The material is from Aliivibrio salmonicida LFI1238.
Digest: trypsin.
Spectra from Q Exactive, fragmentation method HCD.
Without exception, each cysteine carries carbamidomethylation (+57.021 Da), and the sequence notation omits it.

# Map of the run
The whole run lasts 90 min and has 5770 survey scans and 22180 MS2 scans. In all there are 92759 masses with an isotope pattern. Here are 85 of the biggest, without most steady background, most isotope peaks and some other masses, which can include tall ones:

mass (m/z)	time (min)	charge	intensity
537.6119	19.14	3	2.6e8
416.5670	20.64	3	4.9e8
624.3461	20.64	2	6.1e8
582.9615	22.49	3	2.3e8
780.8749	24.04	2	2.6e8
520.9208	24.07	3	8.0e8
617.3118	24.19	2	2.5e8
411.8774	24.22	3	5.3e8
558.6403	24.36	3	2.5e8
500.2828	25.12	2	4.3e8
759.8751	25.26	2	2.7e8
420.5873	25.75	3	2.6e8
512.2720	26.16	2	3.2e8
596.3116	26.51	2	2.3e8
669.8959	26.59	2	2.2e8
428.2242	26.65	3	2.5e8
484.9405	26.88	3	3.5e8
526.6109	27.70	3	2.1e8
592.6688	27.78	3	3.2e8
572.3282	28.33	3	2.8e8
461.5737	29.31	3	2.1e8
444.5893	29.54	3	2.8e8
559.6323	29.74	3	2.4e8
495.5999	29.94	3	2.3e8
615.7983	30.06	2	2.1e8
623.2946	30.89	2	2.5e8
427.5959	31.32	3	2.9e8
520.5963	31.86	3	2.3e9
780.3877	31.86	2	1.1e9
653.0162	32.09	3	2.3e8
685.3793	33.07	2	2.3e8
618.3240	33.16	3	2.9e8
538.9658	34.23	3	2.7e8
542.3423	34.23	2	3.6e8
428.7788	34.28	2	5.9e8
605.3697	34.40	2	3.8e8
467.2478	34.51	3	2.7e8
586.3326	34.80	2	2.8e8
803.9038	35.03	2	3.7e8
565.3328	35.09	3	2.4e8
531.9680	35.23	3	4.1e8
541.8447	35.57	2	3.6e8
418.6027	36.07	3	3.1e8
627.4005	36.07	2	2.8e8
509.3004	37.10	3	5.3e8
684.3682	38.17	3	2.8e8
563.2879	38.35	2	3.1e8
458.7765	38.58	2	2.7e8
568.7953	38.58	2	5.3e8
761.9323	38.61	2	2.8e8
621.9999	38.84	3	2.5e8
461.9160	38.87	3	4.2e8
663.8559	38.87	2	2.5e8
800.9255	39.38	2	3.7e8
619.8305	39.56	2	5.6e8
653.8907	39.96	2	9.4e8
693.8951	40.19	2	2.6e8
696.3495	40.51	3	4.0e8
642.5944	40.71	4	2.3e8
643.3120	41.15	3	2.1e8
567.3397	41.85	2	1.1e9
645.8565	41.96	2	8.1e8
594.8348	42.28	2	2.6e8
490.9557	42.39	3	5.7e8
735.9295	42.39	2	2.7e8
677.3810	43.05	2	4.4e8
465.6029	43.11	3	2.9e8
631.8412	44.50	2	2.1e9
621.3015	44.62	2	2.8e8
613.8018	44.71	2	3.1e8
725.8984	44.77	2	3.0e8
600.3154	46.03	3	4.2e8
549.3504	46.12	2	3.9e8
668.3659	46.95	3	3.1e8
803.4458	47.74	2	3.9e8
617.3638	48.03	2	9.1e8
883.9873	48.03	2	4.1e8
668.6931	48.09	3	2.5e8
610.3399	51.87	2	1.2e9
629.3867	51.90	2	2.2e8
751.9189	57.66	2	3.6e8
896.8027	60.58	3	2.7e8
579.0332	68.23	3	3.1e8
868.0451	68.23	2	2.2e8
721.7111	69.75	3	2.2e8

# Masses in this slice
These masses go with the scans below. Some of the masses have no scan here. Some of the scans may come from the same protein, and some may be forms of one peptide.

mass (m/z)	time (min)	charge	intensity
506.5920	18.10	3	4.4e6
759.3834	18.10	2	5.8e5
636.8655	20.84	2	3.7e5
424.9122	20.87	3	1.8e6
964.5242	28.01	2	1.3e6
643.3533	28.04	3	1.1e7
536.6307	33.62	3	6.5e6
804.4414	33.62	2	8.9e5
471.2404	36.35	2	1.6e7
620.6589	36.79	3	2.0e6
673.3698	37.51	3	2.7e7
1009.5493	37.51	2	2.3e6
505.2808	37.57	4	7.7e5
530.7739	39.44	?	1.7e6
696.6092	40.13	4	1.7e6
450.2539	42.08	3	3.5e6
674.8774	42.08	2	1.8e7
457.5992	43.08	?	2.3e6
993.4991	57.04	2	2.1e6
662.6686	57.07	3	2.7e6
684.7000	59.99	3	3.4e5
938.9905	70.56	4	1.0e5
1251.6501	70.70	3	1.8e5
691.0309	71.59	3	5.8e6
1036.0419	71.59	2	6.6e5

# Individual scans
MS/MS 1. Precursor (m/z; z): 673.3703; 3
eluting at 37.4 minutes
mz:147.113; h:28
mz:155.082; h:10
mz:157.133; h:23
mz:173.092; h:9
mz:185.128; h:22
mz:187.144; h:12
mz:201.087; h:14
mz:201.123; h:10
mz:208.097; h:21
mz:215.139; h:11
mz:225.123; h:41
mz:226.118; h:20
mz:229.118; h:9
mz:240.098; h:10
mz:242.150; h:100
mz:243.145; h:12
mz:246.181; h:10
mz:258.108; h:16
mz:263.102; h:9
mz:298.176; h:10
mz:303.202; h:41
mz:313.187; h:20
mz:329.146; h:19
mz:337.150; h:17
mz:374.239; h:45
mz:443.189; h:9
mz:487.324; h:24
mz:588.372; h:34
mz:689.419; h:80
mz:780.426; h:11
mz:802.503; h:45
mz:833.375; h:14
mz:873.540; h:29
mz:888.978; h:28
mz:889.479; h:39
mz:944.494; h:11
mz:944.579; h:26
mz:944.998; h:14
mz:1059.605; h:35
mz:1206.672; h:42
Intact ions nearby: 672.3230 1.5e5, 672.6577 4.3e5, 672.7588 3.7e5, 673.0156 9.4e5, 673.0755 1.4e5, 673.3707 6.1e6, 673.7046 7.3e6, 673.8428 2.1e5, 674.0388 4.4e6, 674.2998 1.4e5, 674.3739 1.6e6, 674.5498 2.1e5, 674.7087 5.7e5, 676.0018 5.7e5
Matched peaks:
ion	m/z
y1+	147.113
y2+	246.181
y3+	303.202
y4+	374.239
y5+	487.324
y6+	588.372
y7+	689.419
y8+	802.503
y9+	873.540
y10+	944.579
y11+	1059.605
y12+	1206.672
y17++	888.978
b2+	242.150
b3+	313.187
y15-NH3++	780.426
y18-NH3++	944.494
b2-NH3+	225.123
internal AL-CO	157.133
internal AE-CO	173.092
internal AL	185.128
internal LT-CO	187.144
internal AE	201.087
internal LT	215.139
internal EQ-H2O	240.098
internal NK	243.145
internal EQ	258.108
internal FD	263.102
internal QAE	329.146
internal AEQN	443.189
y17++ 13C	889.479
y18-NH3++ 13C	944.998
What it could be:
  IQAEQNKFDAALTTLAGVK (very high)
Protein: Ancillary SecYEG translocon subunit (VSAL_I0731, B6EGY9)

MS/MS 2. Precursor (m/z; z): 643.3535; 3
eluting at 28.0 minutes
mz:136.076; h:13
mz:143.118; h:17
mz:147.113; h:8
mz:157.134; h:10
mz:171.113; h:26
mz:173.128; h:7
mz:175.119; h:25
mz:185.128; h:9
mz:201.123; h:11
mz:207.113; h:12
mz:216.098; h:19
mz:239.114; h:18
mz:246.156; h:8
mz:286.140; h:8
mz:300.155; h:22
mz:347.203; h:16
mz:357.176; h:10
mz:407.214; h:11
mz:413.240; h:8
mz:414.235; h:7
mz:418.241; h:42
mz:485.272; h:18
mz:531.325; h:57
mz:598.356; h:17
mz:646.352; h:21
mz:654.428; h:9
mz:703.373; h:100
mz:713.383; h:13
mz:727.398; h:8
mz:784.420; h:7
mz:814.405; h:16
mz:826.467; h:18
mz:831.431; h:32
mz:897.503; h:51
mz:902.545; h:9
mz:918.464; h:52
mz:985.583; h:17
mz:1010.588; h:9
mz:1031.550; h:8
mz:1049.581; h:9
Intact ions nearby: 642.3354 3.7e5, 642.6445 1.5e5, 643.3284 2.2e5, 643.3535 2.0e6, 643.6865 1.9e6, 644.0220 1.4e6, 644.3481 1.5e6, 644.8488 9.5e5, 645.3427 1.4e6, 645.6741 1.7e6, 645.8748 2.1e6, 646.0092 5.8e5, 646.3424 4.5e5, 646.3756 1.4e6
Matched peaks:
ion	m/z
y1+	175.119
y2+	246.156
y3+	347.203
y4+	418.241
y5+	531.325
y6+	646.352
y7+	703.373
y8+	831.431
y9+	918.464
y10+	1031.550
b2+	171.113
b3+	300.155
b4+	413.240
b6+	598.356
b7+	713.383
b8+	826.467
b9+	897.503
b10+	1010.588
y8-NH3+	814.405
y8-H2O++	407.214
a2+	143.118
internal IA-CO	157.134
internal LS-CO	173.128
internal IA	185.128
internal LS	201.123
internal SQ	216.098
internal GDI	286.140
internal GDIA	357.176
internal LKGD	414.235
What it could be:
  VAELKGDIALSQGDIATAR (very high)
Protein: Ancillary SecYEG translocon subunit (VSAL_I0731, B6EGY9)

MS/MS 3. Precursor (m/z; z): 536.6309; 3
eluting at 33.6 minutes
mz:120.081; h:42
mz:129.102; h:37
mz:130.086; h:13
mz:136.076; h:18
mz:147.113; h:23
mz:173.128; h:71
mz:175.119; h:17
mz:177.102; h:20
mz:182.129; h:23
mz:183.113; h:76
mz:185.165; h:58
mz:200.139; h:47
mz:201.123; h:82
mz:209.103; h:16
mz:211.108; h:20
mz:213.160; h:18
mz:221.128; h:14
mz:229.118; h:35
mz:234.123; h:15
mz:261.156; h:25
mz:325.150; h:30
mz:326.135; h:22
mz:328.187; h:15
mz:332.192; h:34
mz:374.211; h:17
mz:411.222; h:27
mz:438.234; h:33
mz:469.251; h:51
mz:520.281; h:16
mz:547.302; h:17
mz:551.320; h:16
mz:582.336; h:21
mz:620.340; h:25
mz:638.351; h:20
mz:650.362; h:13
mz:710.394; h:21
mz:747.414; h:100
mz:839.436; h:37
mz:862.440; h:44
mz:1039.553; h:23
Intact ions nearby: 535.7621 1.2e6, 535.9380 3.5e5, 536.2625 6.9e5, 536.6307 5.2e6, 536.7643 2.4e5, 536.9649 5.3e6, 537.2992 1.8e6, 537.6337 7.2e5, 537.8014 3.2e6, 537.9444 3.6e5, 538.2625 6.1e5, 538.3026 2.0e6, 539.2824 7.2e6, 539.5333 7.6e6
Matched peaks:
ion	m/z
y1+	147.113
y2+	261.156
y3+	332.192
y4+	469.251
y5+	582.336
y6+	710.394
y7+	839.436
y9+	1039.553
y9++	520.281
y1-H2O+	129.102
y1-NH3+	130.086
b2-NH3+	211.108
b3-H2O+	325.150
b3-NH3+	326.135
b4-H2O+	438.234
b5-H2O+	551.320
b6-H2O+	638.351
a2+	200.139
internal VDL	328.187
What it could be:
  QVDLLSLEQIHANK (very high)
Protein: Geranyltranstransferase (ispA, B6EIA8)

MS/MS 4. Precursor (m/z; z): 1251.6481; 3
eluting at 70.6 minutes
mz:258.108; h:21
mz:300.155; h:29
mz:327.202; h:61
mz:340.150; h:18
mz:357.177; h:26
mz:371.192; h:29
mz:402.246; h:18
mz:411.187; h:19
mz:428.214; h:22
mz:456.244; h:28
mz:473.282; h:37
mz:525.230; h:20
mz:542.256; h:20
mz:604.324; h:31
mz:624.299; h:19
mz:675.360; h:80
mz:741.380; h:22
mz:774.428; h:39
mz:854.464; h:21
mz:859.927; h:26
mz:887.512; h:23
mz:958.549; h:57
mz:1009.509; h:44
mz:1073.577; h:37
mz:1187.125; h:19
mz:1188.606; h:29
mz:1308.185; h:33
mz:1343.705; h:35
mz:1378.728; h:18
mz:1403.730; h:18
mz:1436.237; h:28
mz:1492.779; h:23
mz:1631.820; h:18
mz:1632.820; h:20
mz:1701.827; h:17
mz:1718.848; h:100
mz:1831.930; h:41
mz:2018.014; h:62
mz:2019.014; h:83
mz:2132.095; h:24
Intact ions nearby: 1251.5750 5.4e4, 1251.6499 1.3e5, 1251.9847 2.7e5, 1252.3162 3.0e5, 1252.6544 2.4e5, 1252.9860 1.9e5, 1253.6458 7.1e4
Matched peaks:
ion	m/z
y3+	402.246
y4+	473.282
y5+	604.324
y6+	675.360
y7+	774.428
y8+	887.512
y9+	958.549
y10+	1073.577
y11+	1188.606
y13+	1403.730
y15+	1631.820
y16+	1718.848
y16++	859.927
y17+	1831.930
y18+	2018.014
y18++	1009.509
y25++	1378.728
y26++	1436.237
y27++	1492.779
b3+	327.202
b4+	456.244
y16-NH3+	1701.827
b6-NH3+	624.299
internal EQ	258.108
internal VEA	300.155
internal QVE	357.177
internal LEQ	371.192
internal QVEA	428.214
y15+ 13C	1632.820
y18+ 13C	2019.014
What it could be:
  VQVEANQLDAALEQLIWISNNSKDDALVAMAQVR (very high)
Protein: Ancillary SecYEG translocon subunit (VSAL_I0731, B6EGY9)

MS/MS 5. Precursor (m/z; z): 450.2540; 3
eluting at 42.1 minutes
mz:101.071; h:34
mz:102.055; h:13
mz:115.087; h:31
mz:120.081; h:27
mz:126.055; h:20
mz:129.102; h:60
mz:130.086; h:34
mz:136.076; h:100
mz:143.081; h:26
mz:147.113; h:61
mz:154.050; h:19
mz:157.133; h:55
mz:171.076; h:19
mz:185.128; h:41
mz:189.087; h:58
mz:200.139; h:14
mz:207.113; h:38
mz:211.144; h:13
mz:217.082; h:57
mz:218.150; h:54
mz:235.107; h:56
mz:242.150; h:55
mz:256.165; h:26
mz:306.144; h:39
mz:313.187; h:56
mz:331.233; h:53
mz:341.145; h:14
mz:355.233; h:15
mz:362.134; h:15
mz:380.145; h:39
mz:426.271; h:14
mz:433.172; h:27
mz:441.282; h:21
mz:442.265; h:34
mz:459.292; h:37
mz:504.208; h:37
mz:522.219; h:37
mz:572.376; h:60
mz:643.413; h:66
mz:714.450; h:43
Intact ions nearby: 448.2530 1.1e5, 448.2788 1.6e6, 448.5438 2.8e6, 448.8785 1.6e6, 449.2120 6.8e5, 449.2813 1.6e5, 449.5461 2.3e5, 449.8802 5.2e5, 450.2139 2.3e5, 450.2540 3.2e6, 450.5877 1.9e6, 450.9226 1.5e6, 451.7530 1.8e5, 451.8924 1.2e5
Matched peaks:
ion	m/z
y1+	147.113
y2+	218.150
y3+	331.233
y4+	459.292
y5+	572.376
y6+	643.413
y7+	714.450
b2+	217.082
b3+	380.145
b5+	522.219
y1-H2O+	129.102
y1-NH3+	130.086
y2-H2O+	200.139
y4-H2O+	441.282
y4-NH3+	442.265
b3-H2O+	362.134
b4-H2O+	433.172
b5-H2O+	504.208
a2+	189.087
internal AA-CO	115.087
internal AA	143.081
internal AL-CO	157.133
internal AL	185.128
internal YA-CO	207.113
internal YA	235.107
internal LQ	242.150
internal AAL	256.165
internal YAA	306.144
internal ALQ	313.187
internal LQL	355.233
internal ALQL	426.271
Q immonium	101.071
E immonium	102.055
Y immonium	136.076
What it could be:
  SEYAALAALQLAK (very high)
Protein: Ancillary SecYEG translocon subunit (VSAL_I0731, B6EGY9)

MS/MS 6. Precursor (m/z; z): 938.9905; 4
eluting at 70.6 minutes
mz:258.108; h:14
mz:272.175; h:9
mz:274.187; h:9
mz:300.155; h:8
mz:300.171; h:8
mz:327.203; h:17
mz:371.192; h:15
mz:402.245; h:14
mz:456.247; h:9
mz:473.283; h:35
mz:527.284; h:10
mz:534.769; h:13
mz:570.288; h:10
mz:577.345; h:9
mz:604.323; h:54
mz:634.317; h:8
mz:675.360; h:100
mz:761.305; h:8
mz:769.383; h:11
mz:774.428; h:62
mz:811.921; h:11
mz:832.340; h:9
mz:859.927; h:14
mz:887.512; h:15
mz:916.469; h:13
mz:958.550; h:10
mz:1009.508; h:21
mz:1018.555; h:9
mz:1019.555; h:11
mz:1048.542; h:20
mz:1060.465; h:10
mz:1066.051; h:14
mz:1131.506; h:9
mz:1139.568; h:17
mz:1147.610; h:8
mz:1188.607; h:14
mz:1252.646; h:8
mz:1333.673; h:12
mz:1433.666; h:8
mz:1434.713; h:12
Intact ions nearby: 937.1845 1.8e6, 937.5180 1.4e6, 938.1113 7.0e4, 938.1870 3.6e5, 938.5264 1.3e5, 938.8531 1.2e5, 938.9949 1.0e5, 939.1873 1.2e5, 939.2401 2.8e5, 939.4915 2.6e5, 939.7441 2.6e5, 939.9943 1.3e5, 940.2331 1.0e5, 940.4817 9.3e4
The same neutral mass as scan 4, in a different charge state and at about the same time. Recurring here: scan 4's y5+, y6+, y7+, y8+, y9+, y11+, y16++ and y18++.
Matched peaks:
ion	m/z
y2+	274.187
y3+	402.245
y4+	473.283
y5+	604.323
y6+	675.360
y7+	774.428
y8+	887.512
y9+	958.550
y11+	1188.607
y16++	859.927
y17++	916.469
y18++	1009.508
y19++	1066.051
b3+	327.203
b4+	456.247
b5+	527.284
b7+	769.383
b11+	1139.568
b12+	1252.646
internal EQ	258.108
internal IW-CO	272.175
internal VEA	300.155
internal IW	300.171
internal LEQ	371.192
What it could be:
  VQVEANQLDAALEQLIWISNNSKDDALVAMAQVR (very high)
Protein: Ancillary SecYEG translocon subunit (VSAL_I0731, B6EGY9)

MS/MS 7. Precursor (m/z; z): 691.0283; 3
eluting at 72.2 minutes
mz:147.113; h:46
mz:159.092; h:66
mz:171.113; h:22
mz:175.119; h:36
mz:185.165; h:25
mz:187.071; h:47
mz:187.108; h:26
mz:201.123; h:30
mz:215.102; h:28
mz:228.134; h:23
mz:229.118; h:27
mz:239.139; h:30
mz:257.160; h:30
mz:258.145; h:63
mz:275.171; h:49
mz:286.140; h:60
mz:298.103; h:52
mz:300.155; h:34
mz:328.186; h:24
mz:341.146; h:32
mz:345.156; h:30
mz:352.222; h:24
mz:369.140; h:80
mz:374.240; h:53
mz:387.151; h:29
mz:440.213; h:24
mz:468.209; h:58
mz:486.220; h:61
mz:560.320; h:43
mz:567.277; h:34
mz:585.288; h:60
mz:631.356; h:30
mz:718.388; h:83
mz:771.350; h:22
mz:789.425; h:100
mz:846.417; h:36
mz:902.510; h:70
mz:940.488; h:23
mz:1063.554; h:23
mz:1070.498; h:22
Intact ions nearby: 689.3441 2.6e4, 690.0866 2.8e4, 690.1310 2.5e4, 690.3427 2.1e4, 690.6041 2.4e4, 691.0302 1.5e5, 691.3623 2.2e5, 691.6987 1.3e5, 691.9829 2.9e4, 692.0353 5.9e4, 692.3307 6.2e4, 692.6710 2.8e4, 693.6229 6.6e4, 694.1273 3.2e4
Matched peaks:
ion	m/z
y1+	147.113
y2+	275.171
y3+	374.240
y4+	560.320
y5+	631.356
y6+	718.388
y7+	789.425
y8+	902.510
b4+	387.151
b5+	486.220
b6+	585.288
b8+	771.350
b11+	1070.498
y2-H2O+	257.160
y2-NH3+	258.145
b3-H2O+	298.103
b4-H2O+	369.140
b5-H2O+	468.209
b6-H2O+	567.277
internal AV	171.113
internal AD	187.071
internal DL-CO	201.123
internal VQ	228.134
internal DL	229.118
internal DAV	286.140
internal ADL	300.155
internal SAW	345.156
W immonium	159.092
What it could be:
  EADAVVADLGEVLASAWVQK (very high)
Protein: Topoisomerase II (VSAL_I1386, B6EKI5)

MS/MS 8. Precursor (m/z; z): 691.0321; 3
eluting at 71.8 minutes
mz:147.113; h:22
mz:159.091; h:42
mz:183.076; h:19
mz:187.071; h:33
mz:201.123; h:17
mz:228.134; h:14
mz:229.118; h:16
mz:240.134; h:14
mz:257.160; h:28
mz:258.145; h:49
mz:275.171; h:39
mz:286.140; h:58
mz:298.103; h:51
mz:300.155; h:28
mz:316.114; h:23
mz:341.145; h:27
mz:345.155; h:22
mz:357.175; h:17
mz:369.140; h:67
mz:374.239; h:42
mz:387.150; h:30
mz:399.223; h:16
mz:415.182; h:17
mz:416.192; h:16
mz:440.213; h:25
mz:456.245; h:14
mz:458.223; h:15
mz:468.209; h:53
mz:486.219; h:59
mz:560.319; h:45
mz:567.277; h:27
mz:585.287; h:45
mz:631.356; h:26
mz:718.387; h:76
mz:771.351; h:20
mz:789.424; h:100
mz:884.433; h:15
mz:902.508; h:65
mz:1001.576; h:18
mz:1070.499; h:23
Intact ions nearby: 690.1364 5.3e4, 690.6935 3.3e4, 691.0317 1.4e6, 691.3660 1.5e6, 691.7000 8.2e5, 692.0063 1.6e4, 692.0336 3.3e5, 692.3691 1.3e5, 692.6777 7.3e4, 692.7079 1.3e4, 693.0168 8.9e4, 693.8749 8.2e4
Same precursor as scan 7 and at about the same time. The peaks in common include that scan's y1+, y2+, y3+, y4+, y5+, y6+, y7+ and y8+.
Matched peaks:
ion	m/z
y1+	147.113
y2+	275.171
y3+	374.239
y4+	560.319
y5+	631.356
y6+	718.387
y7+	789.424
y8+	902.508
y9+	1001.576
b3+	316.114
b4+	387.150
b5+	486.219
b6+	585.287
b8+	771.351
b9+	884.433
b11+	1070.499
y2-H2O+	257.160
y2-NH3+	258.145
b2-H2O+	183.076
b3-H2O+	298.103
b4-H2O+	369.140
b5-H2O+	468.209
b6-H2O+	567.277
a5+	458.223
internal AD	187.071
internal DL-CO	201.123
internal VQ	228.134
internal DL	229.118
internal DAV	286.140
internal ADL	300.155
internal SAW	345.155
internal ADAV	357.175
internal VADL	399.223
internal DLGE	415.182
internal ASAW	416.192
W immonium	159.091
What it could be:
  EADAVVADLGEVLASAWVQK (very high)
Protein: Topoisomerase II (VSAL_I1386, B6EKI5)

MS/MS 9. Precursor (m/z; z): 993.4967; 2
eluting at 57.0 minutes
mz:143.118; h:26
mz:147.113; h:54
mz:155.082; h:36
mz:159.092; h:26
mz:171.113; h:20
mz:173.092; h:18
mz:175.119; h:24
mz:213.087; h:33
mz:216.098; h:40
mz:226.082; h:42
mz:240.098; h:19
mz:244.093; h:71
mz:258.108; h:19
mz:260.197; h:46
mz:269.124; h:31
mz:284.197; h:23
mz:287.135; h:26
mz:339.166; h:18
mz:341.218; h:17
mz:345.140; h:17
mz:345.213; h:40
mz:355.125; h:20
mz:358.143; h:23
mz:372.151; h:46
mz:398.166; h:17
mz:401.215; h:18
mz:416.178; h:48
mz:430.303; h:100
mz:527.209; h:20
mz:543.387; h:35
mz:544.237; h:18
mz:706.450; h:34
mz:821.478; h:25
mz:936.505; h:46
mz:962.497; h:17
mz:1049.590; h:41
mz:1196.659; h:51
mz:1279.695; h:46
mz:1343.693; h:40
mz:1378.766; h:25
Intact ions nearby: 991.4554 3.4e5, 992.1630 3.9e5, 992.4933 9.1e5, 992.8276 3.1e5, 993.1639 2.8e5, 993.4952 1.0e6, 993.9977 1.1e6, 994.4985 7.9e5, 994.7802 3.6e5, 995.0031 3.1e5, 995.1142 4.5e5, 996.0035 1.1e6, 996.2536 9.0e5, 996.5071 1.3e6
Matched peaks:
ion	m/z
y1+	147.113
y2+	260.197
y4+	430.303
y5+	543.387
y6+	706.450
y7+	821.478
y8+	936.505
y9+	1049.590
y10+	1196.659
y11+	1343.693
b2+	173.092
b3+	287.135
b4+	416.178
b5+	544.237
y11-CH4SO+	1279.695
y12-CH4SO+	1378.766
b2-H2O+	155.082
b3-H2O+	269.124
b4-H2O+	398.166
b5-NH3+	527.209
internal IG-CO	143.118
internal IG	171.113
internal TN	216.098
internal NE-H2O	226.082
internal EQ-H2O	240.098
internal NE	244.093
internal EQ	258.108
internal IGL	284.197
internal TNE	345.140
internal NEQ	372.151
What it could be:
  ATNEQVM(+15.99)FLDDYIGLIK (very high)
Protein: Topoisomerase II (VSAL_I1386, B6EKI5)

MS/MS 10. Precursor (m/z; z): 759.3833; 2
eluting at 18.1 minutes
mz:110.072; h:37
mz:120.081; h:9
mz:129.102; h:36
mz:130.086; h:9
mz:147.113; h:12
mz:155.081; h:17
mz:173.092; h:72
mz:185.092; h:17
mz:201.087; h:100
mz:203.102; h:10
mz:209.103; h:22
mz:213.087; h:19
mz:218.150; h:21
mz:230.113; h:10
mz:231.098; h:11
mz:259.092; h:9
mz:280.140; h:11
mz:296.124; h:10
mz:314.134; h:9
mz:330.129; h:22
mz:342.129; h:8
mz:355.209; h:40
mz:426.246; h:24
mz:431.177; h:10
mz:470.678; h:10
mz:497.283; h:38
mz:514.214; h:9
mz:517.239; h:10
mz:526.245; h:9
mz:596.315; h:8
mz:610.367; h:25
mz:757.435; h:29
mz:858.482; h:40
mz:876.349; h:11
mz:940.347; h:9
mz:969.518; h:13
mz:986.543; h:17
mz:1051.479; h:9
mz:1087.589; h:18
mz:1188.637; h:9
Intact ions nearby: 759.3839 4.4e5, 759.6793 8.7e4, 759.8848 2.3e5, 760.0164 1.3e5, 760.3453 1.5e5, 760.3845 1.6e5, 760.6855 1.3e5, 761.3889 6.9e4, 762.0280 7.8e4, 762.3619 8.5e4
Matched peaks:
ion	m/z
y1+	147.113
y2+	218.150
y3+	355.209
y4+	426.246
y5+	497.283
y6+	610.367
y7+	757.435
y8+	858.482
y9+	986.543
y10+	1087.589
y11+	1188.637
b2+	201.087
b3+	330.129
b4+	431.177
y1-H2O+	129.102
y1-NH3+	130.086
y9-NH3+	969.518
b5-H2O+	514.214
a2+	173.092
internal TT-H2O	185.092
internal TT	203.102
internal AH	209.103
internal ET-H2O	213.087
internal TQ	230.113
internal ET	231.098
internal EE	259.092
internal AAH	280.140
H immonium	110.072
F immonium	120.081
What it could be:
  AEETTQTFIAAHAK (very high)
Protein: Ancillary SecYEG translocon subunit (VSAL_I0731, B6EGY9)

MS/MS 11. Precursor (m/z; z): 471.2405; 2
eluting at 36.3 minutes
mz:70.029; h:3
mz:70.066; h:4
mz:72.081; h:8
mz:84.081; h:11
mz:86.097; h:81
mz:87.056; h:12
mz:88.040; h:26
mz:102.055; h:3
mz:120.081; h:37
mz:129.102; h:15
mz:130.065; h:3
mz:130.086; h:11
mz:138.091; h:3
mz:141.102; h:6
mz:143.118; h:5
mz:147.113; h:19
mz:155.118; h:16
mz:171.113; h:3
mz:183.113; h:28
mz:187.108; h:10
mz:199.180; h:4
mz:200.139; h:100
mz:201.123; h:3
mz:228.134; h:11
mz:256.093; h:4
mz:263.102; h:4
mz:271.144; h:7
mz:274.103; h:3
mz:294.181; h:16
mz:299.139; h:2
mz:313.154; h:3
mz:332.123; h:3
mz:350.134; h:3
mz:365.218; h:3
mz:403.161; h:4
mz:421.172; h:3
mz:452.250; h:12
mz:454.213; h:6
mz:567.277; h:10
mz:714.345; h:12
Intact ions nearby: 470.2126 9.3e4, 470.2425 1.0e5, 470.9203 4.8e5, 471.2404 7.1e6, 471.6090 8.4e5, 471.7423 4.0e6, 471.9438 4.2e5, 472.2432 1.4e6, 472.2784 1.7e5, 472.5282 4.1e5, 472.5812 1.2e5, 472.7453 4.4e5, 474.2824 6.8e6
Matched peaks:
ion	m/z
y1+	147.113
y2+	294.181
y3+	365.218
y4+	452.250
y5+	567.277
y6+	714.345
b2+	228.134
y1-H2O+	129.102
y1-NH3+	130.086
a1+	87.056
a2+	200.139
internal DSA-H2O	256.093
internal FD	263.102
internal DSA	274.103
internal FDS-H2O	332.123
internal FDS	350.134
internal FDSA	421.172
K-NH3 immonium	84.081
L/I immonium	86.097
D immonium	88.040
F immonium	120.081
What it could be:
  NLFDSAFK (very high)
Protein: Topoisomerase II (VSAL_I1386, B6EKI5)

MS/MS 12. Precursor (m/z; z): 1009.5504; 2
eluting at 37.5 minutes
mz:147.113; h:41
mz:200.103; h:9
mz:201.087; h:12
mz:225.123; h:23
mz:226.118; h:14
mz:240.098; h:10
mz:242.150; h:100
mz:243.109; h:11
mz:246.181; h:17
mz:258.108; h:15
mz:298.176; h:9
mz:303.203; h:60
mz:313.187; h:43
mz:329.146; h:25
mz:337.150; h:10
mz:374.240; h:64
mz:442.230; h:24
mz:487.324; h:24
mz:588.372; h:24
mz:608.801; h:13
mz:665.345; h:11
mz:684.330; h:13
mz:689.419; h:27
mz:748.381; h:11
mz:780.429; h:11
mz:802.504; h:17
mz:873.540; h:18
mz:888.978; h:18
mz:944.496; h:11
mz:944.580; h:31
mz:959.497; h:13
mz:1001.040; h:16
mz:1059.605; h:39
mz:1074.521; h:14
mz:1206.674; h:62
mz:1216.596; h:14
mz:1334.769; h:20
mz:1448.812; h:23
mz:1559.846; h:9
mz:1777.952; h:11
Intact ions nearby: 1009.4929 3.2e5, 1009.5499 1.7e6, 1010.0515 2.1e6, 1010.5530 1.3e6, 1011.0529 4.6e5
The same neutral mass as scan 1, at another charge and at about the same time. The peaks in common include scan 1's y6+, y7+, y8+, y9+, y10+, y11+, y12+ and y17++.
Matched peaks:
ion	m/z
y1+	147.113
y2+	246.181
y3+	303.203
y4+	374.240
y5+	487.324
y6+	588.372
y7+	689.419
y8+	802.504
y9+	873.540
y10+	944.580
y11+	1059.605
y12+	1206.674
y13+	1334.769
y14+	1448.812
y17++	888.978
b2+	242.150
b3+	313.187
b4+	442.230
b6+	684.330
b8+	959.497
b9+	1074.521
b11+	1216.596
b11++	608.801
b12++	665.345
y15-NH3+	1559.846
y15-NH3++	780.429
y18-NH3++	944.496
b2-NH3+	225.123
prec-NH3++	1001.040
internal QA	200.103
internal AE	201.087
internal EQ-H2O	240.098
internal QN	243.109
internal EQ	258.108
internal QAE	329.146
What it could be:
  IQAEQNKFDAALTTLAGVK (very high)
Protein: Ancillary SecYEG translocon subunit (VSAL_I0731, B6EGY9)

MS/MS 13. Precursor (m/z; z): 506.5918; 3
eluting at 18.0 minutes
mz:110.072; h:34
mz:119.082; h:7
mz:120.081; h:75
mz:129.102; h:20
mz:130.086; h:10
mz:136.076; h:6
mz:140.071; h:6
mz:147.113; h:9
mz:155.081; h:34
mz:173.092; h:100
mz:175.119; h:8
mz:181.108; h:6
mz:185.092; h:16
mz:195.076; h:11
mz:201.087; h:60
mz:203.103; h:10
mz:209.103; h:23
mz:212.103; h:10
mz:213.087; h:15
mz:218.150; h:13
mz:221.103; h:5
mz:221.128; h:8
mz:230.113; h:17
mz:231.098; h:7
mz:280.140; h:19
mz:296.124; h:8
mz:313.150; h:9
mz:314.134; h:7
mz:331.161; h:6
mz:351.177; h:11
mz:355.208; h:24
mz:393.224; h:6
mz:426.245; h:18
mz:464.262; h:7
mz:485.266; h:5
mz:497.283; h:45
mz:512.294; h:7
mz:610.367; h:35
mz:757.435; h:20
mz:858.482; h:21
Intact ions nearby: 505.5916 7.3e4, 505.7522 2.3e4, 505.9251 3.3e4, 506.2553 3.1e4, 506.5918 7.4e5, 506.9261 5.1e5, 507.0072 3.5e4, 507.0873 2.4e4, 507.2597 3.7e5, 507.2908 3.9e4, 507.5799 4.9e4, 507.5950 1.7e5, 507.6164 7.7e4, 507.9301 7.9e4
The same neutral mass as scan 10, at another charge and at about the same time. Shared peaks include scan 10's y1+, y2+, y3+, y4+, y5+, y6+, y7+ and y8+.
Matched peaks:
ion	m/z
y1+	147.113
y2+	218.150
y3+	355.208
y4+	426.245
y5+	497.283
y6+	610.367
y7+	757.435
y8+	858.482
b2+	201.087
y1-H2O+	129.102
y1-NH3+	130.086
y9-NH3++	485.266
a2+	173.092
internal AH-CO	181.108
internal TT-H2O	185.092
internal TT	203.103
internal AH	209.103
internal TQ-H2O	212.103
internal ET-H2O	213.087
internal TQ	230.113
internal ET	231.098
internal AAH	280.140
internal TTQ-H2O	313.150
internal TTQ	331.161
internal AAHA	351.177
internal IAAH	393.224
H immonium	110.072
F immonium	120.081
What it could be:
  AEETTQTFIAAHAK (very high)
Protein: Ancillary SecYEG translocon subunit (VSAL_I0731, B6EGY9)

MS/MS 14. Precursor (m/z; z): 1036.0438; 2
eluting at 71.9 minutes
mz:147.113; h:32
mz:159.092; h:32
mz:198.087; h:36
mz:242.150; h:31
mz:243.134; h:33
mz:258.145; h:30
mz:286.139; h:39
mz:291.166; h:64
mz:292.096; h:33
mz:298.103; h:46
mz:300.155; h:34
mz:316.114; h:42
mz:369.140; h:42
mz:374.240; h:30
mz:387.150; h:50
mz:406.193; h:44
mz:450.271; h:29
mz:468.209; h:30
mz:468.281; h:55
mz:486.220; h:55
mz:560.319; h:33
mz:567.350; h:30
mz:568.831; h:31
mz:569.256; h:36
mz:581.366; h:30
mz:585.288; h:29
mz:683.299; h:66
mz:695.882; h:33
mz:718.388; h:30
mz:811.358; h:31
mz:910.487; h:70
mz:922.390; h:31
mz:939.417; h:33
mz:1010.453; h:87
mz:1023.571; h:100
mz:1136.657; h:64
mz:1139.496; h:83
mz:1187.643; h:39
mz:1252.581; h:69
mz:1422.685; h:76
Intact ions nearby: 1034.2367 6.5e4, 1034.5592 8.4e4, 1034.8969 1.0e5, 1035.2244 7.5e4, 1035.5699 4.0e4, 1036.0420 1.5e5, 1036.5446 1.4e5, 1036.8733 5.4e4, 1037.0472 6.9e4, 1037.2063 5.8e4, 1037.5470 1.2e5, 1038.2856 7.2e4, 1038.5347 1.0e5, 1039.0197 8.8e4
Same neutral mass as scan 8, in a different charge state and at about the same time. Shared peaks include scan 8's b3+, b4+, b5+, b6+, y1+, y3+, y4+ and y6+.
Matched peaks:
ion	m/z
y1+	147.113
y3+	374.240
y4+	560.319
y6+	718.388
y11+	1187.643
b3+	316.114
b4+	387.150
b5+	486.220
b6+	585.288
y2-NH3+	258.145
b3-H2O+	298.103
b4-H2O+	369.140
b5-H2O+	468.209
internal DAV	286.139
internal ADL	300.155
W immonium	159.092
What it could be:
  EADAVVADLGEVLASAWVQK (high)
Protein: Topoisomerase II (VSAL_I1386, B6EKI5)

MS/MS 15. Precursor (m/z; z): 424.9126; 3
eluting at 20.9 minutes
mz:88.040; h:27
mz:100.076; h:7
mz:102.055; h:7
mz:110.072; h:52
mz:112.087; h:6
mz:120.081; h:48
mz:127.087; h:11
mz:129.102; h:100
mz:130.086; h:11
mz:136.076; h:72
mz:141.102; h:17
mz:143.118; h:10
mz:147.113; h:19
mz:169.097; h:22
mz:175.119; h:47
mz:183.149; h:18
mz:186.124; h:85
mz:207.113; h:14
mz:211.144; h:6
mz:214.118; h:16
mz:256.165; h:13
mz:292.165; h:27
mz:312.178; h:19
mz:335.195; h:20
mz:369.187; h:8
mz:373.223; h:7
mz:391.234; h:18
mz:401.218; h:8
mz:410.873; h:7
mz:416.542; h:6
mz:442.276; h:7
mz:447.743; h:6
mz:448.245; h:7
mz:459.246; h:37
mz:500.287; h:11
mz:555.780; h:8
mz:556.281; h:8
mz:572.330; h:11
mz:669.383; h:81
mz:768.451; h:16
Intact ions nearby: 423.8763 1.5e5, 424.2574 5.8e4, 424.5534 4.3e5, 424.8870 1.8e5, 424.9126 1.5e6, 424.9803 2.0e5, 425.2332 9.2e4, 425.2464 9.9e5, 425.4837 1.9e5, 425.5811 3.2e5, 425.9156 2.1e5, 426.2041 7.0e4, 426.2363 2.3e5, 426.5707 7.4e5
Matched peaks:
ion	m/z
y1+	175.119
y2+	312.178
y3+	459.246
y4+	572.330
y5+	669.383
y5++	335.195
y6+	768.451
b2+	214.118
a2+	186.124
internal PL-CO	183.149
internal PL	211.144
internal YK	292.165
internal VYK	391.234
H immonium	110.072
R-NH3 immonium	112.087
F immonium	120.081
Y immonium	136.076
What it could be:
  NVYKVPLFHR (very high)
Protein: Iron ion ABC transporter, periplasmic component (VSAL_p320_27, B6ET68)

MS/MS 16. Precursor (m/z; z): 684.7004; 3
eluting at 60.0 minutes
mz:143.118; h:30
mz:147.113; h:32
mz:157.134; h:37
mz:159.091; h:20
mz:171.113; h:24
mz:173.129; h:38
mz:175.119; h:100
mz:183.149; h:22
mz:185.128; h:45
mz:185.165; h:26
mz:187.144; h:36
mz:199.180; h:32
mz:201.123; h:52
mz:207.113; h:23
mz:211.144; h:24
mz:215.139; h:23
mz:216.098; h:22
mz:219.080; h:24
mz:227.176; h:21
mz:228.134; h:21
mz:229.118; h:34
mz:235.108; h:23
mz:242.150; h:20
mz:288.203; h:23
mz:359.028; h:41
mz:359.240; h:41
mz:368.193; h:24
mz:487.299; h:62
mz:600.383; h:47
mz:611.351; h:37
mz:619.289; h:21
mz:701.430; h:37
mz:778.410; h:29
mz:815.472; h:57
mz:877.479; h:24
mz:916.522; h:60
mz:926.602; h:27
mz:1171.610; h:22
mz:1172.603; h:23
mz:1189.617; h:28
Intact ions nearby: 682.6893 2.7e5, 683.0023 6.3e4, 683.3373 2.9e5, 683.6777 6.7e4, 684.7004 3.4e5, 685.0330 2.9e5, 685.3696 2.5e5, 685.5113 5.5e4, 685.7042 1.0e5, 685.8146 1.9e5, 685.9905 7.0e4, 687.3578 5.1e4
Matched peaks:
ion	m/z
y1+	175.119
y2+	288.203
y3+	359.240
y4+	487.299
y5+	600.383
y6+	701.430
y7+	815.472
y8+	916.522
y11+	1189.617
b2+	201.123
y11-H2O+	1171.610
a2+	173.129
internal LA-CO	157.134
internal LA	185.128
internal TL-CO	187.144
internal SF-CO	207.113
internal TL	215.139
internal TN	216.098
internal SM	219.080
internal ID	229.118
internal SF	235.108
internal LQ	242.150
y11-H2O+ 13C	1172.603
What it could be:
  LSFSMLAIDSATNTLQAIR (very high)
Protein: Uncharacterized protein (VSAL_I0119, B6EP78)

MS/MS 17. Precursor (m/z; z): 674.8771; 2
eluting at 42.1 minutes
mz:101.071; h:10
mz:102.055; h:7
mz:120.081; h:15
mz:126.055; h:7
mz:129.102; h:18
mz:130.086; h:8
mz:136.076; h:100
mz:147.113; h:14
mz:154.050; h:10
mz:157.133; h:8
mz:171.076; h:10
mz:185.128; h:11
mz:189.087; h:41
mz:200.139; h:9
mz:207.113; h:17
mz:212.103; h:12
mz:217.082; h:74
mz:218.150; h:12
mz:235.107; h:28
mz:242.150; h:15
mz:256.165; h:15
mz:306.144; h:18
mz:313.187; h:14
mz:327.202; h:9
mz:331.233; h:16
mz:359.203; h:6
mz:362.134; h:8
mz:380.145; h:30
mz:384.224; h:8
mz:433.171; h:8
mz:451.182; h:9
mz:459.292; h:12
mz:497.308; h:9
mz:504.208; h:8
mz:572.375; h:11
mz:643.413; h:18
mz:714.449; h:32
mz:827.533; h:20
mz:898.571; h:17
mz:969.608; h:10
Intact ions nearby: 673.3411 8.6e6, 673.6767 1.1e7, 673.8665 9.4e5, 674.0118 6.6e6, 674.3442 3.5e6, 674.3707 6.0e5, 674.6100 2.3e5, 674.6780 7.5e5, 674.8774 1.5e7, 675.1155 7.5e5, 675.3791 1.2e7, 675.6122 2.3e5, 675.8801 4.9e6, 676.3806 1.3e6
Same neutral mass as scan 5, at another charge and at about the same time. Shared peaks include scan 5's b3+, y1+, y2+, y3+, y4+, y5+, y6+ and y7+.
Matched peaks:
ion	m/z
y1+	147.113
y2+	218.150
y3+	331.233
y4+	459.292
y5+	572.375
y6+	643.413
y7+	714.449
y8+	827.533
y9+	898.571
y10+	969.608
b2+	217.082
b3+	380.145
b4+	451.182
y1-H2O+	129.102
y1-NH3+	130.086
y2-H2O+	200.139
b3-H2O+	362.134
b4-H2O+	433.171
b5-H2O+	504.208
a2+	189.087
internal AL-CO	157.133
internal AL	185.128
internal YA-CO	207.113
internal YA	235.107
internal LQ	242.150
internal AAL	256.165
internal YAA	306.144
internal ALQ	313.187
internal AALA	327.202
internal AALQ	384.224
Q immonium	101.071
E immonium	102.055
Y immonium	136.076
What it could be:
  SEYAALAALQLAK (very high)
Protein: Ancillary SecYEG translocon subunit (VSAL_I0731, B6EGY9)

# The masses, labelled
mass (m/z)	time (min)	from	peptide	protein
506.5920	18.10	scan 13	AEETTQTFIAAHAK	Ancillary SecYEG translocon subunit (B6EGY9)
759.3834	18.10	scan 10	AEETTQTFIAAHAK	Ancillary SecYEG translocon subunit (B6EGY9)
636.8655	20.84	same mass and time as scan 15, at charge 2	NVYKVPLFHR	Iron ion ABC transporter, periplasmic component (B6ET68)
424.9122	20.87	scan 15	NVYKVPLFHR	Iron ion ABC transporter, periplasmic component (B6ET68)
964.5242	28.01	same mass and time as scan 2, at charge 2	VAELKGDIALSQGDIATAR	Ancillary SecYEG translocon subunit (B6EGY9)
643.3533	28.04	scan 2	VAELKGDIALSQGDIATAR	Ancillary SecYEG translocon subunit (B6EGY9)
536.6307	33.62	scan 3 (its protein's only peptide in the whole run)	QVDLLSLEQIHANK	ispA (rests on one peptide)
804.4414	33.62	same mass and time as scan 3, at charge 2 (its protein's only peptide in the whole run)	QVDLLSLEQIHANK	ispA (rests on one peptide)
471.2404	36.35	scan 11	NLFDSAFK	Topoisomerase II (B6EKI5)
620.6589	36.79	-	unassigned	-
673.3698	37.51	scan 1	IQAEQNKFDAALTTLAGVK	Ancillary SecYEG translocon subunit (B6EGY9)
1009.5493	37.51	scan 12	IQAEQNKFDAALTTLAGVK	Ancillary SecYEG translocon subunit (B6EGY9)
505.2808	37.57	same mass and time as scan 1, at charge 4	IQAEQNKFDAALTTLAGVK	Ancillary SecYEG translocon subunit (B6EGY9)
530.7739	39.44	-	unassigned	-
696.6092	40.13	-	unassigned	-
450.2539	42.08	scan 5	SEYAALAALQLAK	Ancillary SecYEG translocon subunit (B6EGY9)
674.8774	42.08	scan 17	SEYAALAALQLAK	Ancillary SecYEG translocon subunit (B6EGY9)
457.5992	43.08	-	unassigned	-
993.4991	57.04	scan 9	ATNEQVM(+15.99)FLDDYIGLIK	Topoisomerase II (B6EKI5)
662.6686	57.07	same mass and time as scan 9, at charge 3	ATNEQVM(+15.99)FLDDYIGLIK	Topoisomerase II (B6EKI5)
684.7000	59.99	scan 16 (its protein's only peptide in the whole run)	LSFSMLAIDSATNTLQAIR	Uncharacterized protein (B6EP78) (rests on one peptide)
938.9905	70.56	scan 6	VQVEANQLDAALEQLIWISNNSKDDALVAMAQVR	Ancillary SecYEG translocon subunit (B6EGY9)
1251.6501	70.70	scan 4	VQVEANQLDAALEQLIWISNNSKDDALVAMAQVR	Ancillary SecYEG translocon subunit (B6EGY9)
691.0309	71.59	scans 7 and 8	EADAVVADLGEVLASAWVQK	Topoisomerase II (B6EKI5)
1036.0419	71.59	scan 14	EADAVVADLGEVLASAWVQK	Topoisomerase II (B6EKI5)

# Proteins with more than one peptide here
- Scans 1, 2, 4, 5, 6, 10, 12, 13 and 17: 5 peptides of Ancillary SecYEG translocon subunit (VSAL_I0731, B6EGY9). These scans cover residues 71-131, 135-153 and 161-179 of its 203 residues.
- Scans 7, 8, 9, 11 and 14: 3 peptides of Topoisomerase II (VSAL_I1386, B6EKI5). These scans cover residues 67-111 of its 111 residues.